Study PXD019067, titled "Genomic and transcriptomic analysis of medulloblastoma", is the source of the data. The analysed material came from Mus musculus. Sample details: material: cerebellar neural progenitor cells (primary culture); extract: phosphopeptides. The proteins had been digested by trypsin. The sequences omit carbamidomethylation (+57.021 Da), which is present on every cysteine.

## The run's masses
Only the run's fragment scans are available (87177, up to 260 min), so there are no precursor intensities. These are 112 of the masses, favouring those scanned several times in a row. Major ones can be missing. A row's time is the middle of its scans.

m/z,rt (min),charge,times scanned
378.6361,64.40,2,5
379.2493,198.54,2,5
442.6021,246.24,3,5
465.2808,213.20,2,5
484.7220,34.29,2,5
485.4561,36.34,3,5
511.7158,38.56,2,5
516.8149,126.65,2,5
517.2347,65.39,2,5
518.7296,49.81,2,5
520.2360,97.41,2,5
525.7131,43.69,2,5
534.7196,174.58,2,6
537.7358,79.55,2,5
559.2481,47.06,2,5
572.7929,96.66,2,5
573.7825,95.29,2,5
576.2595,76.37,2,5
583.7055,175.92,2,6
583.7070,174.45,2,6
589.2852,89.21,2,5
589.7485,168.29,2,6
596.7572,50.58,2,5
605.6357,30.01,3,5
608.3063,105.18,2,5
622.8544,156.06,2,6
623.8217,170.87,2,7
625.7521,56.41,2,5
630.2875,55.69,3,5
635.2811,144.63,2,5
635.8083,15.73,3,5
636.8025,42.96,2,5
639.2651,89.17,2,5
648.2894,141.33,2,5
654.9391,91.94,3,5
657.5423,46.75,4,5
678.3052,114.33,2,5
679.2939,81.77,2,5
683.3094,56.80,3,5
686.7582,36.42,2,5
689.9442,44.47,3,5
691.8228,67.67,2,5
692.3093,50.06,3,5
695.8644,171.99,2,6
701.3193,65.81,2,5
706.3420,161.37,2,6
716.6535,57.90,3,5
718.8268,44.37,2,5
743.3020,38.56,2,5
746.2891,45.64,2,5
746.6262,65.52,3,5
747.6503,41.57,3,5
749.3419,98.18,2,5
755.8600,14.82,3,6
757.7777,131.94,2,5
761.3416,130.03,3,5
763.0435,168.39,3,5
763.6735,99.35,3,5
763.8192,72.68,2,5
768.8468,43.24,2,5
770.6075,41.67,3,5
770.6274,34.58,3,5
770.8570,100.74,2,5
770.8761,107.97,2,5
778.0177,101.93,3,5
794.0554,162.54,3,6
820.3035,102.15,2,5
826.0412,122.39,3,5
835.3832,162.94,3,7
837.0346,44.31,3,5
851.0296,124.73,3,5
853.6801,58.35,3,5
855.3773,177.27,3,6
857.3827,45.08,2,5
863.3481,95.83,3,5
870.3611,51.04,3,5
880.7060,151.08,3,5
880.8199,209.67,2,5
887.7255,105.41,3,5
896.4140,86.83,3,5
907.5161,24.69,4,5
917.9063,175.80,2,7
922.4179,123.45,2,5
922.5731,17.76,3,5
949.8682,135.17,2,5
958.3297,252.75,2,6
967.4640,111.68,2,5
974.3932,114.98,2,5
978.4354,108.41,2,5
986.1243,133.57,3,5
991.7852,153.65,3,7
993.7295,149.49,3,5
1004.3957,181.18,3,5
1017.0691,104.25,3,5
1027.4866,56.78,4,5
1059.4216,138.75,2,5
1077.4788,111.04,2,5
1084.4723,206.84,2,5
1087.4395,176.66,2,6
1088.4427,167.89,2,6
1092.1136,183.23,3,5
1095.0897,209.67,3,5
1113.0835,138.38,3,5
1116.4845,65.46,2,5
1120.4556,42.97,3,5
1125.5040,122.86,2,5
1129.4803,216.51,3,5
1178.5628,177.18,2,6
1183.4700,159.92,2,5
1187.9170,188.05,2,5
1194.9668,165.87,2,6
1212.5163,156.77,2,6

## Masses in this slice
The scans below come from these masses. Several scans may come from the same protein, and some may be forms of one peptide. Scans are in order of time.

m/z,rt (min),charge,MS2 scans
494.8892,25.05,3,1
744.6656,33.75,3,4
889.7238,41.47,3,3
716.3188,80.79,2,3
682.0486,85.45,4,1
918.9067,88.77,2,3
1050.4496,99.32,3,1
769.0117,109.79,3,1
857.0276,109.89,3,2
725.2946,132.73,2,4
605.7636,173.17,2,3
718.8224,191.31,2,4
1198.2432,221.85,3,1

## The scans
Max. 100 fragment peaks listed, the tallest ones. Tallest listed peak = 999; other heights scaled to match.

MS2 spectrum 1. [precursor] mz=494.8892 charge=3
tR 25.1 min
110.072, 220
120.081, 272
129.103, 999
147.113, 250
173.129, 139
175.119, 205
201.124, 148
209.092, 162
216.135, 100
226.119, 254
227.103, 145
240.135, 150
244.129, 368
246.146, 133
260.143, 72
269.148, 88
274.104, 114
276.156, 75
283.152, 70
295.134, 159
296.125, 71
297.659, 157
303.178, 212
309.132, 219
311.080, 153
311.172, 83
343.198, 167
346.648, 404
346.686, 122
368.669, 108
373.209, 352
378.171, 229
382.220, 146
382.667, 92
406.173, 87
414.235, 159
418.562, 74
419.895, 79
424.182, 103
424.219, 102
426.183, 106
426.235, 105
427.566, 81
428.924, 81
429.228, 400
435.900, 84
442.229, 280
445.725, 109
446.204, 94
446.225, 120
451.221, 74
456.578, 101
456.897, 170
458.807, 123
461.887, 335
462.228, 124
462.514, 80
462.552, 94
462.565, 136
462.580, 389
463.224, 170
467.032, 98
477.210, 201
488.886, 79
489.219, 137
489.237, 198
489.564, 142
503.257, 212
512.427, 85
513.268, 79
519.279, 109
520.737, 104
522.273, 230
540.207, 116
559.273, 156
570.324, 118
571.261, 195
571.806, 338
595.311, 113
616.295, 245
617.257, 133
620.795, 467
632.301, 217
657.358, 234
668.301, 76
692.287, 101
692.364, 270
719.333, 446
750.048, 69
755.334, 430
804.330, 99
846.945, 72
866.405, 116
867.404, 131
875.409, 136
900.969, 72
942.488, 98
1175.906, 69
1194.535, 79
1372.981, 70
Explained peaks: 110.07 [immonium H]; 120.08 [immonium F]; 175.12 [y1+]; 260.14 [b5-H3PO4++]; 283.15 [b3-H3PO4+]; 303.18 [y2+]; 309.13 [b5++]; 382.22 [b4-H3PO4+]; 382.67 [b6++]; 426.18 [b7++]; 462.23 [p-H3PO4+++]; 462.57 [p-H3PO4+++ isotope]; 488.89 [p-H2O+++]; 489.22 [p-H2O+++ isotope]; 503.26 [y4+]; 519.28 [b5-H3PO4+]; 617.26 [b5+]; 632.30 [y5+]; 719.33 [y6+]; 866.41 [y7+]
Proposed sequence: GRS(ph)VHFSEAEQR
Confidence in the match: 99%
Source protein: DNA replication licensing factor MCM7 (Mcm7, Q61881)

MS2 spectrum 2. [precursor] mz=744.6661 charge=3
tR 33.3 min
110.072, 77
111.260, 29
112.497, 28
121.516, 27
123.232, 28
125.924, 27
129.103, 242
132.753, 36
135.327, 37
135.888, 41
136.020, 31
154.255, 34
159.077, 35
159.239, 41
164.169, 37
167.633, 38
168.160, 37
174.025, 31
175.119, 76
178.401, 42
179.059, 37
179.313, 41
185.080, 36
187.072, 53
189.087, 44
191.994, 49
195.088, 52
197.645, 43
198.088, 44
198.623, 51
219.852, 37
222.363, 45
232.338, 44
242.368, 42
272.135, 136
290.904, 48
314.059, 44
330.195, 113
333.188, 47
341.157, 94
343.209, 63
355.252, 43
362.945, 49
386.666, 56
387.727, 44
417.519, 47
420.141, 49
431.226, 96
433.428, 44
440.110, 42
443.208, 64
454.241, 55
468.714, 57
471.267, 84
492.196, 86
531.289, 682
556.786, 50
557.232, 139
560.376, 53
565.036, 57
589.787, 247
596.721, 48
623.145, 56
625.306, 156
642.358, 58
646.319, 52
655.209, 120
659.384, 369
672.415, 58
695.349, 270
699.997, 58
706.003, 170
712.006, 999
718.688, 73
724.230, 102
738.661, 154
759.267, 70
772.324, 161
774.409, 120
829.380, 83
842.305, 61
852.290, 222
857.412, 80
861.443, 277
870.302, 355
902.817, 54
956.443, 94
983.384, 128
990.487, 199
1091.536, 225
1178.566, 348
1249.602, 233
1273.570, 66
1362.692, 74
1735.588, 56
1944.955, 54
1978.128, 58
Explained peaks: 159.08 [internal AS]; 175.12 [y1+]; 189.09 [internal ST]; 272.14 [b2+]; 330.20 [y6++]; 333.19 [y3+]; 341.16 [b3-H3PO4+]; 386.67 [b7-H3PO4++]; 431.23 [y8++]; 443.21 [b8-H3PO4++]; 492.20 [b8++]; 531.29 [y5+]; 557.23 [b5-H3PO4+]; 589.79 [y11++]; 625.31 [y12++]; 642.36 [y6-NH3+]; 655.21 [b5+]; 659.38 [y6+]; 712.01 [p-H3PO4+++]; 724.23 [b6-H2O+]; 738.66 [p-H2O+++]; 772.32 [b7-H3PO4+]; 774.41 [y7+]; 842.31 [a7+]; 852.29 [b7-H2O+]; 861.44 [y8+]; 870.30 [b7+]; 956.44 [b9-H3PO4+]; 983.38 [b8+]; 990.49 [y9+]; 1091.54 [y10+]; 1178.57 [y11+]; 1249.60 [y12+]; 1273.57 [b12-H3PO4+]; 1362.69 [y13+]
Proposed sequence: RDS(ph)SESQLASTESDKPTTGR
Confidence in the match: 75%
Competing matches: RDSS(ph)ESQLASTESDKPTTGR (25%)
The site of the modification is ambiguous.
Source protein: Protein ARK2N (Ark2n, Q8BH50)

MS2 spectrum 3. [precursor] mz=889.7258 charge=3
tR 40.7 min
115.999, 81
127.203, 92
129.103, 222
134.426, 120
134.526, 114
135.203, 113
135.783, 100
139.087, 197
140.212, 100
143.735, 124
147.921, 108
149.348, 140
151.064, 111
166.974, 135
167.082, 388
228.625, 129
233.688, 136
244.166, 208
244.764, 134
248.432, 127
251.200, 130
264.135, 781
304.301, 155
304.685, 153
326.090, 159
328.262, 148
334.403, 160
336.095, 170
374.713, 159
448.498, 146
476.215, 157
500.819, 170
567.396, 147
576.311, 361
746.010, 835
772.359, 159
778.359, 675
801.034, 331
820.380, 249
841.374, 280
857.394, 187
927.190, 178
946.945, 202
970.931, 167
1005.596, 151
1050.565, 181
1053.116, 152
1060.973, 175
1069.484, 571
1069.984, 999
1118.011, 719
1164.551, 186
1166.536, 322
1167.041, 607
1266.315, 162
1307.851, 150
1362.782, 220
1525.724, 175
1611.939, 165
Explained peaks: 336.10 [b3+]; 576.31 [y6+]; 820.38 [y8+]; 1060.97 [y21-NH3++]; 1069.48 [y21++]; 1069.98 [y21++ isotope]; 1118.01 [y22++]; 1164.55 [y11+]; 1166.54 [y23++]; 1167.04 [y23++ isotope]
Proposed sequence: APS(ph)PPPTASNSSNSQSEKEDGAVSSR
Confidence in the match: 60%
Source protein: Mesoderm induction early response protein 1 (Mier1, Q5UAK0), if the peptide is right

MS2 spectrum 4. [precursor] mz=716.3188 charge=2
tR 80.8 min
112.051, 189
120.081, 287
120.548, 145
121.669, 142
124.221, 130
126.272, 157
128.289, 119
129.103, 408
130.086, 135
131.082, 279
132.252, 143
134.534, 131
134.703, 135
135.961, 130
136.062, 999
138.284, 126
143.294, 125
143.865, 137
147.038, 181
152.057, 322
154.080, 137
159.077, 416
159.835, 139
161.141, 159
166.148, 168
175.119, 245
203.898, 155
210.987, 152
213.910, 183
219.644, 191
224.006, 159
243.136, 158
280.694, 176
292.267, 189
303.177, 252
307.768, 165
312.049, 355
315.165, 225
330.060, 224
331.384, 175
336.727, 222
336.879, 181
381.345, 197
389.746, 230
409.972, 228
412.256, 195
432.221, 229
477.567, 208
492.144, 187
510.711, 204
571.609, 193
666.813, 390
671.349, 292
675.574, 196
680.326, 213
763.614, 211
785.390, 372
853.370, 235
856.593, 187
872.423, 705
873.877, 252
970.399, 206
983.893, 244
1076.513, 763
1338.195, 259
Explained peaks: 120.08 [immonium F]; 131.08 [a2+]; 159.08 [b2+]; 175.12 [y1+]; 303.18 [y2+]; 315.17 [b4+]; 432.22 [y3+]; 671.35 [y6-H3PO4+]; 785.39 [y7-H3PO4+]; 872.42 [y8-H3PO4+]; 970.40 [y8+]; 1076.51 [y10-H3PO4+]
Proposed sequence: SAVGFSNGS(ph)LEQR
Confidence in the match: 99%
Source protein: G-protein coupled receptor family C group 5 member B (Gprc5b, Q923Z0)

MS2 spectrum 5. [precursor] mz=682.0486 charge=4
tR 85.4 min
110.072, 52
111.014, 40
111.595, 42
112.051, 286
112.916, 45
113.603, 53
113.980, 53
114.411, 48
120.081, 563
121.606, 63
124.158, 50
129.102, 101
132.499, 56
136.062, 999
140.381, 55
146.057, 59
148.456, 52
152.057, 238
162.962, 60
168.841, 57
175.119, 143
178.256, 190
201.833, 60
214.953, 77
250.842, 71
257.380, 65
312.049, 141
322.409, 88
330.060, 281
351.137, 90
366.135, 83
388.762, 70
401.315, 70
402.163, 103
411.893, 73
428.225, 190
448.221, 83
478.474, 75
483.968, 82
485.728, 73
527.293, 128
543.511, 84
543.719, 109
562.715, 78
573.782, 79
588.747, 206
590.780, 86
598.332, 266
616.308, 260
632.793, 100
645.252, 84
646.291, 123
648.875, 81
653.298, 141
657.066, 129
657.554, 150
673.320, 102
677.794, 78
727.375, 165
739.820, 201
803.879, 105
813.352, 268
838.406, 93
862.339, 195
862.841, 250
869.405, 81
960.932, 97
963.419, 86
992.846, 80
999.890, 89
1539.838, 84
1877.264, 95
Explained peaks: 110.07 [immonium H]; 120.08 [immonium F]; 129.10 [y1-H2O+]; 428.23 [y4+]; 527.29 [y5+]; 598.33 [y6+]; 657.55 [p-H3PO4++++]; 677.79 [p-NH3++++]; 727.38 [y7+]; 739.82 [b14-H3PO4++]; 803.88 [y15++]; 813.35 [b15-H3PO4++]; 838.41 [y8-NH3+]; 862.34 [b15++]; 862.84 [b15++ isotope]
Proposed sequence: RINS(ph)SGKES(ph)PGSSEFFQEAVSHGK
Confidence in the match: 35%
Competing matches: RINSS(ph)GKES(ph)PGSSEFFQEAVSHGK (35%); RINS(ph)S(ph)GKESPGSSEFFQEAVSHGK (5%)
The site of the modification is ambiguous.
Source protein: Mesoderm induction early response protein 1 (Mier1, Q5UAK0), if the peptide is right

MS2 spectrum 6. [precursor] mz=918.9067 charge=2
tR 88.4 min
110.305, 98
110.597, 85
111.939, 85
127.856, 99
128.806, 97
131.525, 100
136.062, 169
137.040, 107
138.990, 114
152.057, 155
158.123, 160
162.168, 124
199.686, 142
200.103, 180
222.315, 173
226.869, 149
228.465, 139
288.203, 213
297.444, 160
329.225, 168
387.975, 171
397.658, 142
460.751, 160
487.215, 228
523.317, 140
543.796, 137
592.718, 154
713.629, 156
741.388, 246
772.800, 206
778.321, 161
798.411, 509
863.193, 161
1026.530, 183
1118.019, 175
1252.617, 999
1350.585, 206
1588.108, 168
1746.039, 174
Explained peaks: 288.20 [y2+]; 487.22 [b5+]; 741.39 [y7-H3PO4+]; 798.41 [y8-H3PO4+]; 1026.53 [y10-H3PO4+]; 1252.62 [y12-H3PO4+]; 1350.59 [y12+]
Proposed sequence: ADAQTPEEVGPSEAS(ph)LR
Confidence in the match: 65%
Competing matches: ADAQTPEEVGPS(ph)EASLR (25%)
The site of the modification is ambiguous.
Source protein: Vacuolar ATPase assembly protein VMA22 (Vma22, Q8VE99)

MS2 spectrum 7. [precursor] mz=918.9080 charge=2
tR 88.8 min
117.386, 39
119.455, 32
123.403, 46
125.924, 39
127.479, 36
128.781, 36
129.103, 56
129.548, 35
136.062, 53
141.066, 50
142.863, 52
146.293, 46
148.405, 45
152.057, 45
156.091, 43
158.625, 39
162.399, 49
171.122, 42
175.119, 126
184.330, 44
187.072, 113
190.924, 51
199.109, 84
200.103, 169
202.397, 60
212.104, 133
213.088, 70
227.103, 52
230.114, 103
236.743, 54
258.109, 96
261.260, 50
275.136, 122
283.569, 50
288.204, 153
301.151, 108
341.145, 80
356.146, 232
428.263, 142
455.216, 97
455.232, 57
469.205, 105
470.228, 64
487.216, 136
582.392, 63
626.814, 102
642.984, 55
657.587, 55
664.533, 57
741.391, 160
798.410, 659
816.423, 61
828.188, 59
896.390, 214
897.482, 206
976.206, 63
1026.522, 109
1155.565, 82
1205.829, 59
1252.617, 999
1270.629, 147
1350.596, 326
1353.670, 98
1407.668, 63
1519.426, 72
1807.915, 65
Explained peaks: 175.12 [y1+]; 187.07 [b2+]; 199.11 [internal TP]; 200.10 [internal AQ]; 227.10 [internal PE]; 230.11 [a3+]; 258.11 [b3+]; 288.20 [y2+]; 301.15 [internal AQT]; 356.15 [internal PEE]; 428.26 [y4-H3PO4+]; 455.22 [internal PEEV]; 469.21 [b5-H2O+]; 487.22 [b5+]; 626.81 [y12-H3PO4++]; 741.39 [y7-H3PO4+]; 798.41 [y8-H3PO4+]; 896.39 [y8+]; 897.48 [y9-H3PO4+]; 1026.52 [y10-H3PO4+]; 1155.57 [y11-H3PO4+]; 1252.62 [y12-H3PO4+]; 1350.60 [y12+]; 1353.67 [y13-H3PO4+]
Proposed sequence: ADAQTPEEVGPSEAS(ph)LR
Confidence in the match: 95%
Source protein: Vacuolar ATPase assembly protein VMA22 (Vma22, Q8VE99)

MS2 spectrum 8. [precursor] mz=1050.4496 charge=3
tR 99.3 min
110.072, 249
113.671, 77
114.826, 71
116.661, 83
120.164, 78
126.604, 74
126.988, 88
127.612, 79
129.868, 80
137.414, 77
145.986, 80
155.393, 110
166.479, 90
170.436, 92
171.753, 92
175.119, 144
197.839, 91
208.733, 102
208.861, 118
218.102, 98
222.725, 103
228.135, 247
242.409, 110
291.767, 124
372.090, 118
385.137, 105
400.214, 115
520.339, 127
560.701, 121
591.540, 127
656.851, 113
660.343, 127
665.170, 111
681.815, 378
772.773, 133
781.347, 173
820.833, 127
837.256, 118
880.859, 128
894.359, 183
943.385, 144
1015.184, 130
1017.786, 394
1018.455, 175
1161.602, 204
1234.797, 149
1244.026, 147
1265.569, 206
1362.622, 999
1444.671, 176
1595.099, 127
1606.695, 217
Explained peaks: 110.07 [immonium H]; 175.12 [y1+]; 228.14 [b2+]; 660.34 [y6+]; 681.82 [y12++]; 820.83 [b14-H2O++]; 894.36 [b15++]; 1017.79 [p-H3PO4+++]; 1244.03 [y22-H3PO4++]; 1265.57 [y11+]; 1362.62 [y12+]; 1606.70 [y14+]
Proposed sequence: LNLSHS(ph)ETNVCAHDEPPFNCSLNSGNR
Confidence in the match: 60%
Competing matches: LNLSHSET(ph)NVCAHDEPPFNCSLNSGNR (20%); LNLS(ph)HSETNVCAHDEPPFNCSLNSGNR (5%)
The site of the modification is ambiguous.
Source protein: Inactive tyrosine-protein kinase PRAG1 (Prag1, Q571I4)

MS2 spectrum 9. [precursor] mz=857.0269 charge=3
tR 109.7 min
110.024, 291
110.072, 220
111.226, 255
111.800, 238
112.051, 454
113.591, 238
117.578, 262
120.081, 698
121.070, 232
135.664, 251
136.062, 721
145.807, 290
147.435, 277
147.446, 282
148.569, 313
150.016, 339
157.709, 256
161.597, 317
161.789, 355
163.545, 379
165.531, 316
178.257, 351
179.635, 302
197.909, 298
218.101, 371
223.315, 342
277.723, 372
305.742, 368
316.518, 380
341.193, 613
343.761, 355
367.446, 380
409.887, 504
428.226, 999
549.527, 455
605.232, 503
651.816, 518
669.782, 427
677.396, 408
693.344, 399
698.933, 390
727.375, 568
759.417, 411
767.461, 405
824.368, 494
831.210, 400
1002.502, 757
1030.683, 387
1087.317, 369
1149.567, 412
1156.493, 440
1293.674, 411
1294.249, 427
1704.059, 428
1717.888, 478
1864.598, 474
Explained peaks: 110.07 [immonium H]; 120.08 [immonium F]; 341.19 [y3+]; 428.23 [y4+]; 727.38 [y7+]; 824.37 [p-H3PO4+++]; 1002.50 [y9+]; 1149.57 [y10+]
Proposed sequence: INSS(ph)GKES(ph)PGSSEFFQEAVSHGK
Confidence in the match: 20%
Competing matches: INS(ph)SGKES(ph)PGSSEFFQEAVSHGK (15%)
The site of the modification is ambiguous.
Source protein: Mesoderm induction early response protein 1 (Mier1, Q5UAK0), if the peptide is right

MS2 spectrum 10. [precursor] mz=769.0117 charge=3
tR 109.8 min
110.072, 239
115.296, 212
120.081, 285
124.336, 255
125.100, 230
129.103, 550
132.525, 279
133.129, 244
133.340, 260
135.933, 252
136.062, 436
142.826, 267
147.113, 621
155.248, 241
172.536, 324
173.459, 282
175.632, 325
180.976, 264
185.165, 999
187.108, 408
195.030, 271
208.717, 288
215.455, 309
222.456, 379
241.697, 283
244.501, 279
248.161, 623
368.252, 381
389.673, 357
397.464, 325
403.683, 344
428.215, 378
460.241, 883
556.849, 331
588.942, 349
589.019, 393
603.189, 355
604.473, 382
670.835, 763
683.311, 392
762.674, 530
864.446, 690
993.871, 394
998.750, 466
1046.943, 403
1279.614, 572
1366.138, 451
Explained peaks: 120.08 [immonium F]; 129.10 [y1-H2O+]; 147.11 [y1+]; 185.17 [a2+]; 248.16 [y2+]; 460.24 [y4+]; 864.45 [y7+]; 1046.94 [y19++]; 1279.61 [y12+]
Proposed sequence: VISDS(ph)ESDIGGSDVEFKPDTK
Confidence in the match: 35%
Competing matches: VIS(ph)DSESDIGGSDVEFKPDTK (25%); VISDSES(ph)DIGGSDVEFKPDTK (25%)
The site of the modification is ambiguous.
Source protein: DNA mismatch repair protein Msh6 (Msh6, P54276)

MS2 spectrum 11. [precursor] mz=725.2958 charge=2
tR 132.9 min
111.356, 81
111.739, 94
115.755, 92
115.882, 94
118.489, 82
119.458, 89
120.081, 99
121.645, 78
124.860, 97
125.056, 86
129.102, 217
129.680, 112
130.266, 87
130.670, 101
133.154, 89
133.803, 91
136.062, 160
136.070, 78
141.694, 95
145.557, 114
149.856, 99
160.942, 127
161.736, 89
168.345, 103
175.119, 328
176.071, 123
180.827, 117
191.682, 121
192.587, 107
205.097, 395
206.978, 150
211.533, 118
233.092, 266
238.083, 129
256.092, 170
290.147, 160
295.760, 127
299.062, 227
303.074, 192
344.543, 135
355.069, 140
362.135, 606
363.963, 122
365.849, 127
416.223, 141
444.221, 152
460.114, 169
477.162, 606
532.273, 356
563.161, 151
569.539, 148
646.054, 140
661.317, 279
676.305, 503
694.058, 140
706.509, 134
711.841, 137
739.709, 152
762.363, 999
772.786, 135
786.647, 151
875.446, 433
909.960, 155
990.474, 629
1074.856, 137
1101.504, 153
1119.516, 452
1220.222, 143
Explained peaks: 175.12 [y1+]; 233.09 [b2-H3PO4+]; 290.15 [y2+]; 303.07 [a2+]; 362.14 [b3-H3PO4+]; 460.11 [b3+]; 477.16 [b4-H3PO4+]; 532.27 [y4+]; 661.32 [y5+]; 676.31 [p-H3PO4++]; 762.36 [y6+]; 875.45 [y7+]; 990.47 [y8+]; 1101.50 [y9-H2O+]; 1119.52 [y9+]
Proposed sequence: S(ph)YEDLTELEDR
Confidence in the match: 99%
Source protein: Vacuolar fusion protein MON1 homolog A (Mon1a, Q6PDG8)

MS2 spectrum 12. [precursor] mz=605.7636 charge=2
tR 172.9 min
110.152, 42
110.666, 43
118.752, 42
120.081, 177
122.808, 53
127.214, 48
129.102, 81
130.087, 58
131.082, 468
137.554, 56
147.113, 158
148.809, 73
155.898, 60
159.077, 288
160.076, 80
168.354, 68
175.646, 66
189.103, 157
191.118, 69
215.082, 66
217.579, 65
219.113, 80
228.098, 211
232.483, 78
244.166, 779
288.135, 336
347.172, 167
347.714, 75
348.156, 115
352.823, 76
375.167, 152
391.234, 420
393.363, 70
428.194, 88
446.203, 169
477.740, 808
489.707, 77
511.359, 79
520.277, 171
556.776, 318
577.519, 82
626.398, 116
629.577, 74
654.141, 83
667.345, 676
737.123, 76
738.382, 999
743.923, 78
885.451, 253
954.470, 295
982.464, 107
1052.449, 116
Explained peaks: 120.08 [immonium F]; 129.10 [y1-H2O+]; 130.09 [y1-NH3+]; 131.08 [a2+]; 147.11 [y1+]; 159.08 [b2+]; 191.12 [internal FA-CO]; 219.11 [internal FA]; 228.10 [b3-H3PO4+]; 244.17 [y2+]; 348.16 [internal AFE]; 375.17 [b4-H3PO4+]; 391.23 [y3+]; 446.20 [b5-H3PO4+]; 477.74 [y8-H3PO4++]; 520.28 [y4+]; 556.78 [p-H3PO4++]; 667.35 [y5+]; 738.38 [y6+]; 885.45 [y7+]; 954.47 [y8-H3PO4+]; 1052.45 [y8+]
Proposed sequence: SAS(ph)FAFEFPK
Confidence in the match: 99%
Source protein: Inactive tyrosine-protein kinase PRAG1 (Prag1, Q571I4)

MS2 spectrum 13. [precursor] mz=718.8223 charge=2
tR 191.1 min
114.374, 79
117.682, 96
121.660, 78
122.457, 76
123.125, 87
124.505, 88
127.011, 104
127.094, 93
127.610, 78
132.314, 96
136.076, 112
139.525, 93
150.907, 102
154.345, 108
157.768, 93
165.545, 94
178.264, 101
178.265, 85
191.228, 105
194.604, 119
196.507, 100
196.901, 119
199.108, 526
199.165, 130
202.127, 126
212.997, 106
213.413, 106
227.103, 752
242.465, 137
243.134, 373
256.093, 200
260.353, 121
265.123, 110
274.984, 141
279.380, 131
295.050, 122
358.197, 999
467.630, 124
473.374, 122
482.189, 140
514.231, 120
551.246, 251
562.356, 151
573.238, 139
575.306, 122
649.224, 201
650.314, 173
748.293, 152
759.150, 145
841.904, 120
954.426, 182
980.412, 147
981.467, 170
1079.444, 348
Explained peaks: 136.08 [immonium Y]; 243.13 [y2-H2O+]; 358.20 [y3+]; 649.22 [internal PS(ph)PTGE]; 650.31 [b7-H3PO4+]; 748.29 [b7+]; 981.47 [b10-H3PO4+]; 1079.44 [b10+]
Proposed sequence: VPS(ph)PTGEPYAPEL
Confidence in the match: 45%
Competing matches: VPSPT(ph)GEPYAPEL (10%)
The site of the modification is ambiguous.
Source protein: Molybdate-anion transporter (Mfsd5, Q921Y4), if the peptide is right

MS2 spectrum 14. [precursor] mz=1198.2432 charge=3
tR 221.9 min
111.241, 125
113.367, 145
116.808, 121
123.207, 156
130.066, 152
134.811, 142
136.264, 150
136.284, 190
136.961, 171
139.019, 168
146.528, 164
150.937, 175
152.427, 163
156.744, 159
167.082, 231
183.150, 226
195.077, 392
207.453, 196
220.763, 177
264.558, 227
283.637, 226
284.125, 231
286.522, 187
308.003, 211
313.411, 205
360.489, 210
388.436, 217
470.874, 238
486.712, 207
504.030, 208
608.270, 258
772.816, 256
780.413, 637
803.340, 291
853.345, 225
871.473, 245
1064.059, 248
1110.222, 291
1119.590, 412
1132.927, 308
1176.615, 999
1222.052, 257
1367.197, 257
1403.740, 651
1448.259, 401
Explained peaks: 284.13 [internal GPE]; 780.41 [y8+]; 871.47 [y18++]; 1064.06 [y23++]; 1119.59 [y11+]; 1176.62 [y12+]; 1403.74 [y15+]
Proposed sequence: VS(ph)PPAS(ph)PTLDVELGAGEAPLQGAVGPELPLGGSHGR
Confidence in the match: 45%
Competing matches: VSPPAS(ph)PT(ph)LDVELGAGEAPLQGAVGPELPLGGSHGR (5%); VS(ph)PPASPT(ph)LDVELGAGEAPLQGAVGPELPLGGSHGR (5%)
The site of the modification is ambiguous.
Source protein: E3 ubiquitin-protein ligase SH3RF1 (Sh3rf1, Q69ZI1), if the peptide is right

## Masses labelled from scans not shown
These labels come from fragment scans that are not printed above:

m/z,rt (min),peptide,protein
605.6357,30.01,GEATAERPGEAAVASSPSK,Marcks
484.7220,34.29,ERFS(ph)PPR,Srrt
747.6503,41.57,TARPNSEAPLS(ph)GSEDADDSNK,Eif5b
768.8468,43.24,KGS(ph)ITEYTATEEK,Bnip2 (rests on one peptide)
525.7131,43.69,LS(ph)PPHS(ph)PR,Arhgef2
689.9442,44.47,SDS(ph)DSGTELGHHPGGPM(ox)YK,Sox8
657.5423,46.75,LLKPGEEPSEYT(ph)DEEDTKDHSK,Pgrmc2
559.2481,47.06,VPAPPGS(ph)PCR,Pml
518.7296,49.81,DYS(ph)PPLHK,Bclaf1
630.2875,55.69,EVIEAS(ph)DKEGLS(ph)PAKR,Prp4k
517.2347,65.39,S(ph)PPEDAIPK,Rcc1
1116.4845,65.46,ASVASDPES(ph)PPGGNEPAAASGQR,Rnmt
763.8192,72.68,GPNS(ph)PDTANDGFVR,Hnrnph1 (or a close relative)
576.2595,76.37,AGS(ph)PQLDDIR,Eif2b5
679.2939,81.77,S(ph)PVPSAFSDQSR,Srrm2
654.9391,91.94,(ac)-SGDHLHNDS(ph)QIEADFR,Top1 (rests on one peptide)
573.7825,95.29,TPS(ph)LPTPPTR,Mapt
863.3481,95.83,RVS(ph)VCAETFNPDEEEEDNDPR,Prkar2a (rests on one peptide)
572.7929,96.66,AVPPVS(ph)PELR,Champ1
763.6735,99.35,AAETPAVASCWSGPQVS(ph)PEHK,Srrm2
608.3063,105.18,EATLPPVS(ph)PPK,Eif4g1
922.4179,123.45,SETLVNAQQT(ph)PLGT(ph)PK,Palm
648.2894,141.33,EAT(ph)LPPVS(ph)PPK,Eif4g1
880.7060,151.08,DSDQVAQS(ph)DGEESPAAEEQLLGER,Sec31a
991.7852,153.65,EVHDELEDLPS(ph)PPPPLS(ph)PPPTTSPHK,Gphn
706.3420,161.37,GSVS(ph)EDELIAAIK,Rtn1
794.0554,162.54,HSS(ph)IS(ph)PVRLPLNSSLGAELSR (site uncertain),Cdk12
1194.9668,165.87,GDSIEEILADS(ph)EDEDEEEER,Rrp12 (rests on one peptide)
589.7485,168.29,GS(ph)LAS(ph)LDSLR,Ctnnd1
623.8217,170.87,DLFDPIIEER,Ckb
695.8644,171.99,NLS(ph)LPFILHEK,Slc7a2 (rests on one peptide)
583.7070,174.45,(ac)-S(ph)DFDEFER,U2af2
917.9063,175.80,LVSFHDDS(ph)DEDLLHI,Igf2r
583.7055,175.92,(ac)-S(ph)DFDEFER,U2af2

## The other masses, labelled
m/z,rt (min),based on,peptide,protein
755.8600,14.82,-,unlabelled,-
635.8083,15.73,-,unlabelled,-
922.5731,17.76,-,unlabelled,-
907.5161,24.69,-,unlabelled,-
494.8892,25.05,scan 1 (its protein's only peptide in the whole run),GRS(ph)VHFSEAEQR,Mcm7 (rests on one peptide)
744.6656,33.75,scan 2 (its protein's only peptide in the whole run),RDS(ph)SESQLASTESDKPTTGR (site uncertain),Ark2n (rests on one peptide)
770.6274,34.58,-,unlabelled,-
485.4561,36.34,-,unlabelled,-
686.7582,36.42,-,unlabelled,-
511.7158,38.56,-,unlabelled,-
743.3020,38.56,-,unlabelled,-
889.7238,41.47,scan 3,APS(ph)PPPTASNSSNSQSEKEDGAVSSR (uncertain),"Mier1, if the peptide is right"
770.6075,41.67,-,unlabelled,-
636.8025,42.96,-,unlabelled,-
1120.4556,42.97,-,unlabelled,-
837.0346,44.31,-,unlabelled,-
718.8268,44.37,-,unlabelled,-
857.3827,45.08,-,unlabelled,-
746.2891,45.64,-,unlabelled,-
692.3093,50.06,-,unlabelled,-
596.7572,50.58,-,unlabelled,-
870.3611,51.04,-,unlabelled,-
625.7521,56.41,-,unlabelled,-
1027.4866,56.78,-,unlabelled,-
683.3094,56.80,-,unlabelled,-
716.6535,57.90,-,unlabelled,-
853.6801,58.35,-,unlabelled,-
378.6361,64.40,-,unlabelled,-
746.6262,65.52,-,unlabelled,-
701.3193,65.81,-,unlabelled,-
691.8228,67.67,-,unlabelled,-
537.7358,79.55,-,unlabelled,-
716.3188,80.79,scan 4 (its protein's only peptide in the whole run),SAVGFSNGS(ph)LEQR,Gprc5b (rests on one peptide)
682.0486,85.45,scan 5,RINS(ph)SGKES(ph)PGSSEFFQEAVSHGK (only a guess),"Mier1, if the peptide is right"
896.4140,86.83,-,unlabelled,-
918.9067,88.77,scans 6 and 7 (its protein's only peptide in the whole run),ADAQTPEEVGPSEAS(ph)LR,Vma22 (rests on one peptide)
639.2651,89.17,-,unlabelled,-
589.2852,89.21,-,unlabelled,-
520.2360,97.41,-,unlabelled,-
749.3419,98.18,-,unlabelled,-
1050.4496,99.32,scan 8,LNLSHS(ph)ETNVCAHDEPPFNCSLNSGNR (site uncertain),Prag1
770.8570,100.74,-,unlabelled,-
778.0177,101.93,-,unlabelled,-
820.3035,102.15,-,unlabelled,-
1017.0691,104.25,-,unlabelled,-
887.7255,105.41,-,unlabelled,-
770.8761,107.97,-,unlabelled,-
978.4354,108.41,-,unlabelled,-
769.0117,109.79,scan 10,VISDS(ph)ESDIGGSDVEFKPDTK (site uncertain),Msh6
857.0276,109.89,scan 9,INSS(ph)GKES(ph)PGSSEFFQEAVSHGK (only a guess),"Mier1, if the peptide is right"
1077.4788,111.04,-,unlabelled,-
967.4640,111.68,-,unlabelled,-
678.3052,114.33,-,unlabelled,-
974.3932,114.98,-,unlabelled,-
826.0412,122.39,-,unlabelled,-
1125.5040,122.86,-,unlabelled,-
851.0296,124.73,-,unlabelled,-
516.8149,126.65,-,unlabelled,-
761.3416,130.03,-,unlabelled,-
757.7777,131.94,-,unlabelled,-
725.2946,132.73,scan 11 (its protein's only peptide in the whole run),S(ph)YEDLTELEDR,Mon1a (rests on one peptide)
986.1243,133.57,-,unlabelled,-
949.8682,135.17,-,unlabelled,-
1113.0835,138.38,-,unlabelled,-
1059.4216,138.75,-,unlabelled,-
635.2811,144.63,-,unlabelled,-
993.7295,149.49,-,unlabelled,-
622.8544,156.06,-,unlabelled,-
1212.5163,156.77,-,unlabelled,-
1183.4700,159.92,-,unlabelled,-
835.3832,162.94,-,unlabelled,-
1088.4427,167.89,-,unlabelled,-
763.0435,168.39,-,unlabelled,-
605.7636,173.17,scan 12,SAS(ph)FAFEFPK,Prag1
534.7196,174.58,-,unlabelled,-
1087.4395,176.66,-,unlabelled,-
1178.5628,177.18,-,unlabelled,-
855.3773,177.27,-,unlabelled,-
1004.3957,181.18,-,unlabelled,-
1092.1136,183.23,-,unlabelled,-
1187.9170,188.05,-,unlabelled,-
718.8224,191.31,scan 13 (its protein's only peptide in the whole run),VPS(ph)PTGEPYAPEL (only a guess),"Mfsd5, if the peptide is right (rests on one peptide)"
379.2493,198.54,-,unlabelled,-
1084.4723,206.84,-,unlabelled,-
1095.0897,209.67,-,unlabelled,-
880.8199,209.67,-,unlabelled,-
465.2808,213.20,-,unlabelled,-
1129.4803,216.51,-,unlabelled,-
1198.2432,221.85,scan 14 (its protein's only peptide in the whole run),VS(ph)PPAS(ph)PTLDVELGAGEAPLQGAVGPELPLGGSHGR (only a guess),"Sh3rf1, if the peptide is right (rests on one peptide)"
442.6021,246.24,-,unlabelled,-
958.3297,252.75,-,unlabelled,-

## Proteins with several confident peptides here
- Scans 8 and 12: 2 peptides of Inactive tyrosine-protein kinase PRAG1 (Prag1, Q571I4). These scans cover residues 669-678 and 823-849 of its 1373 residues.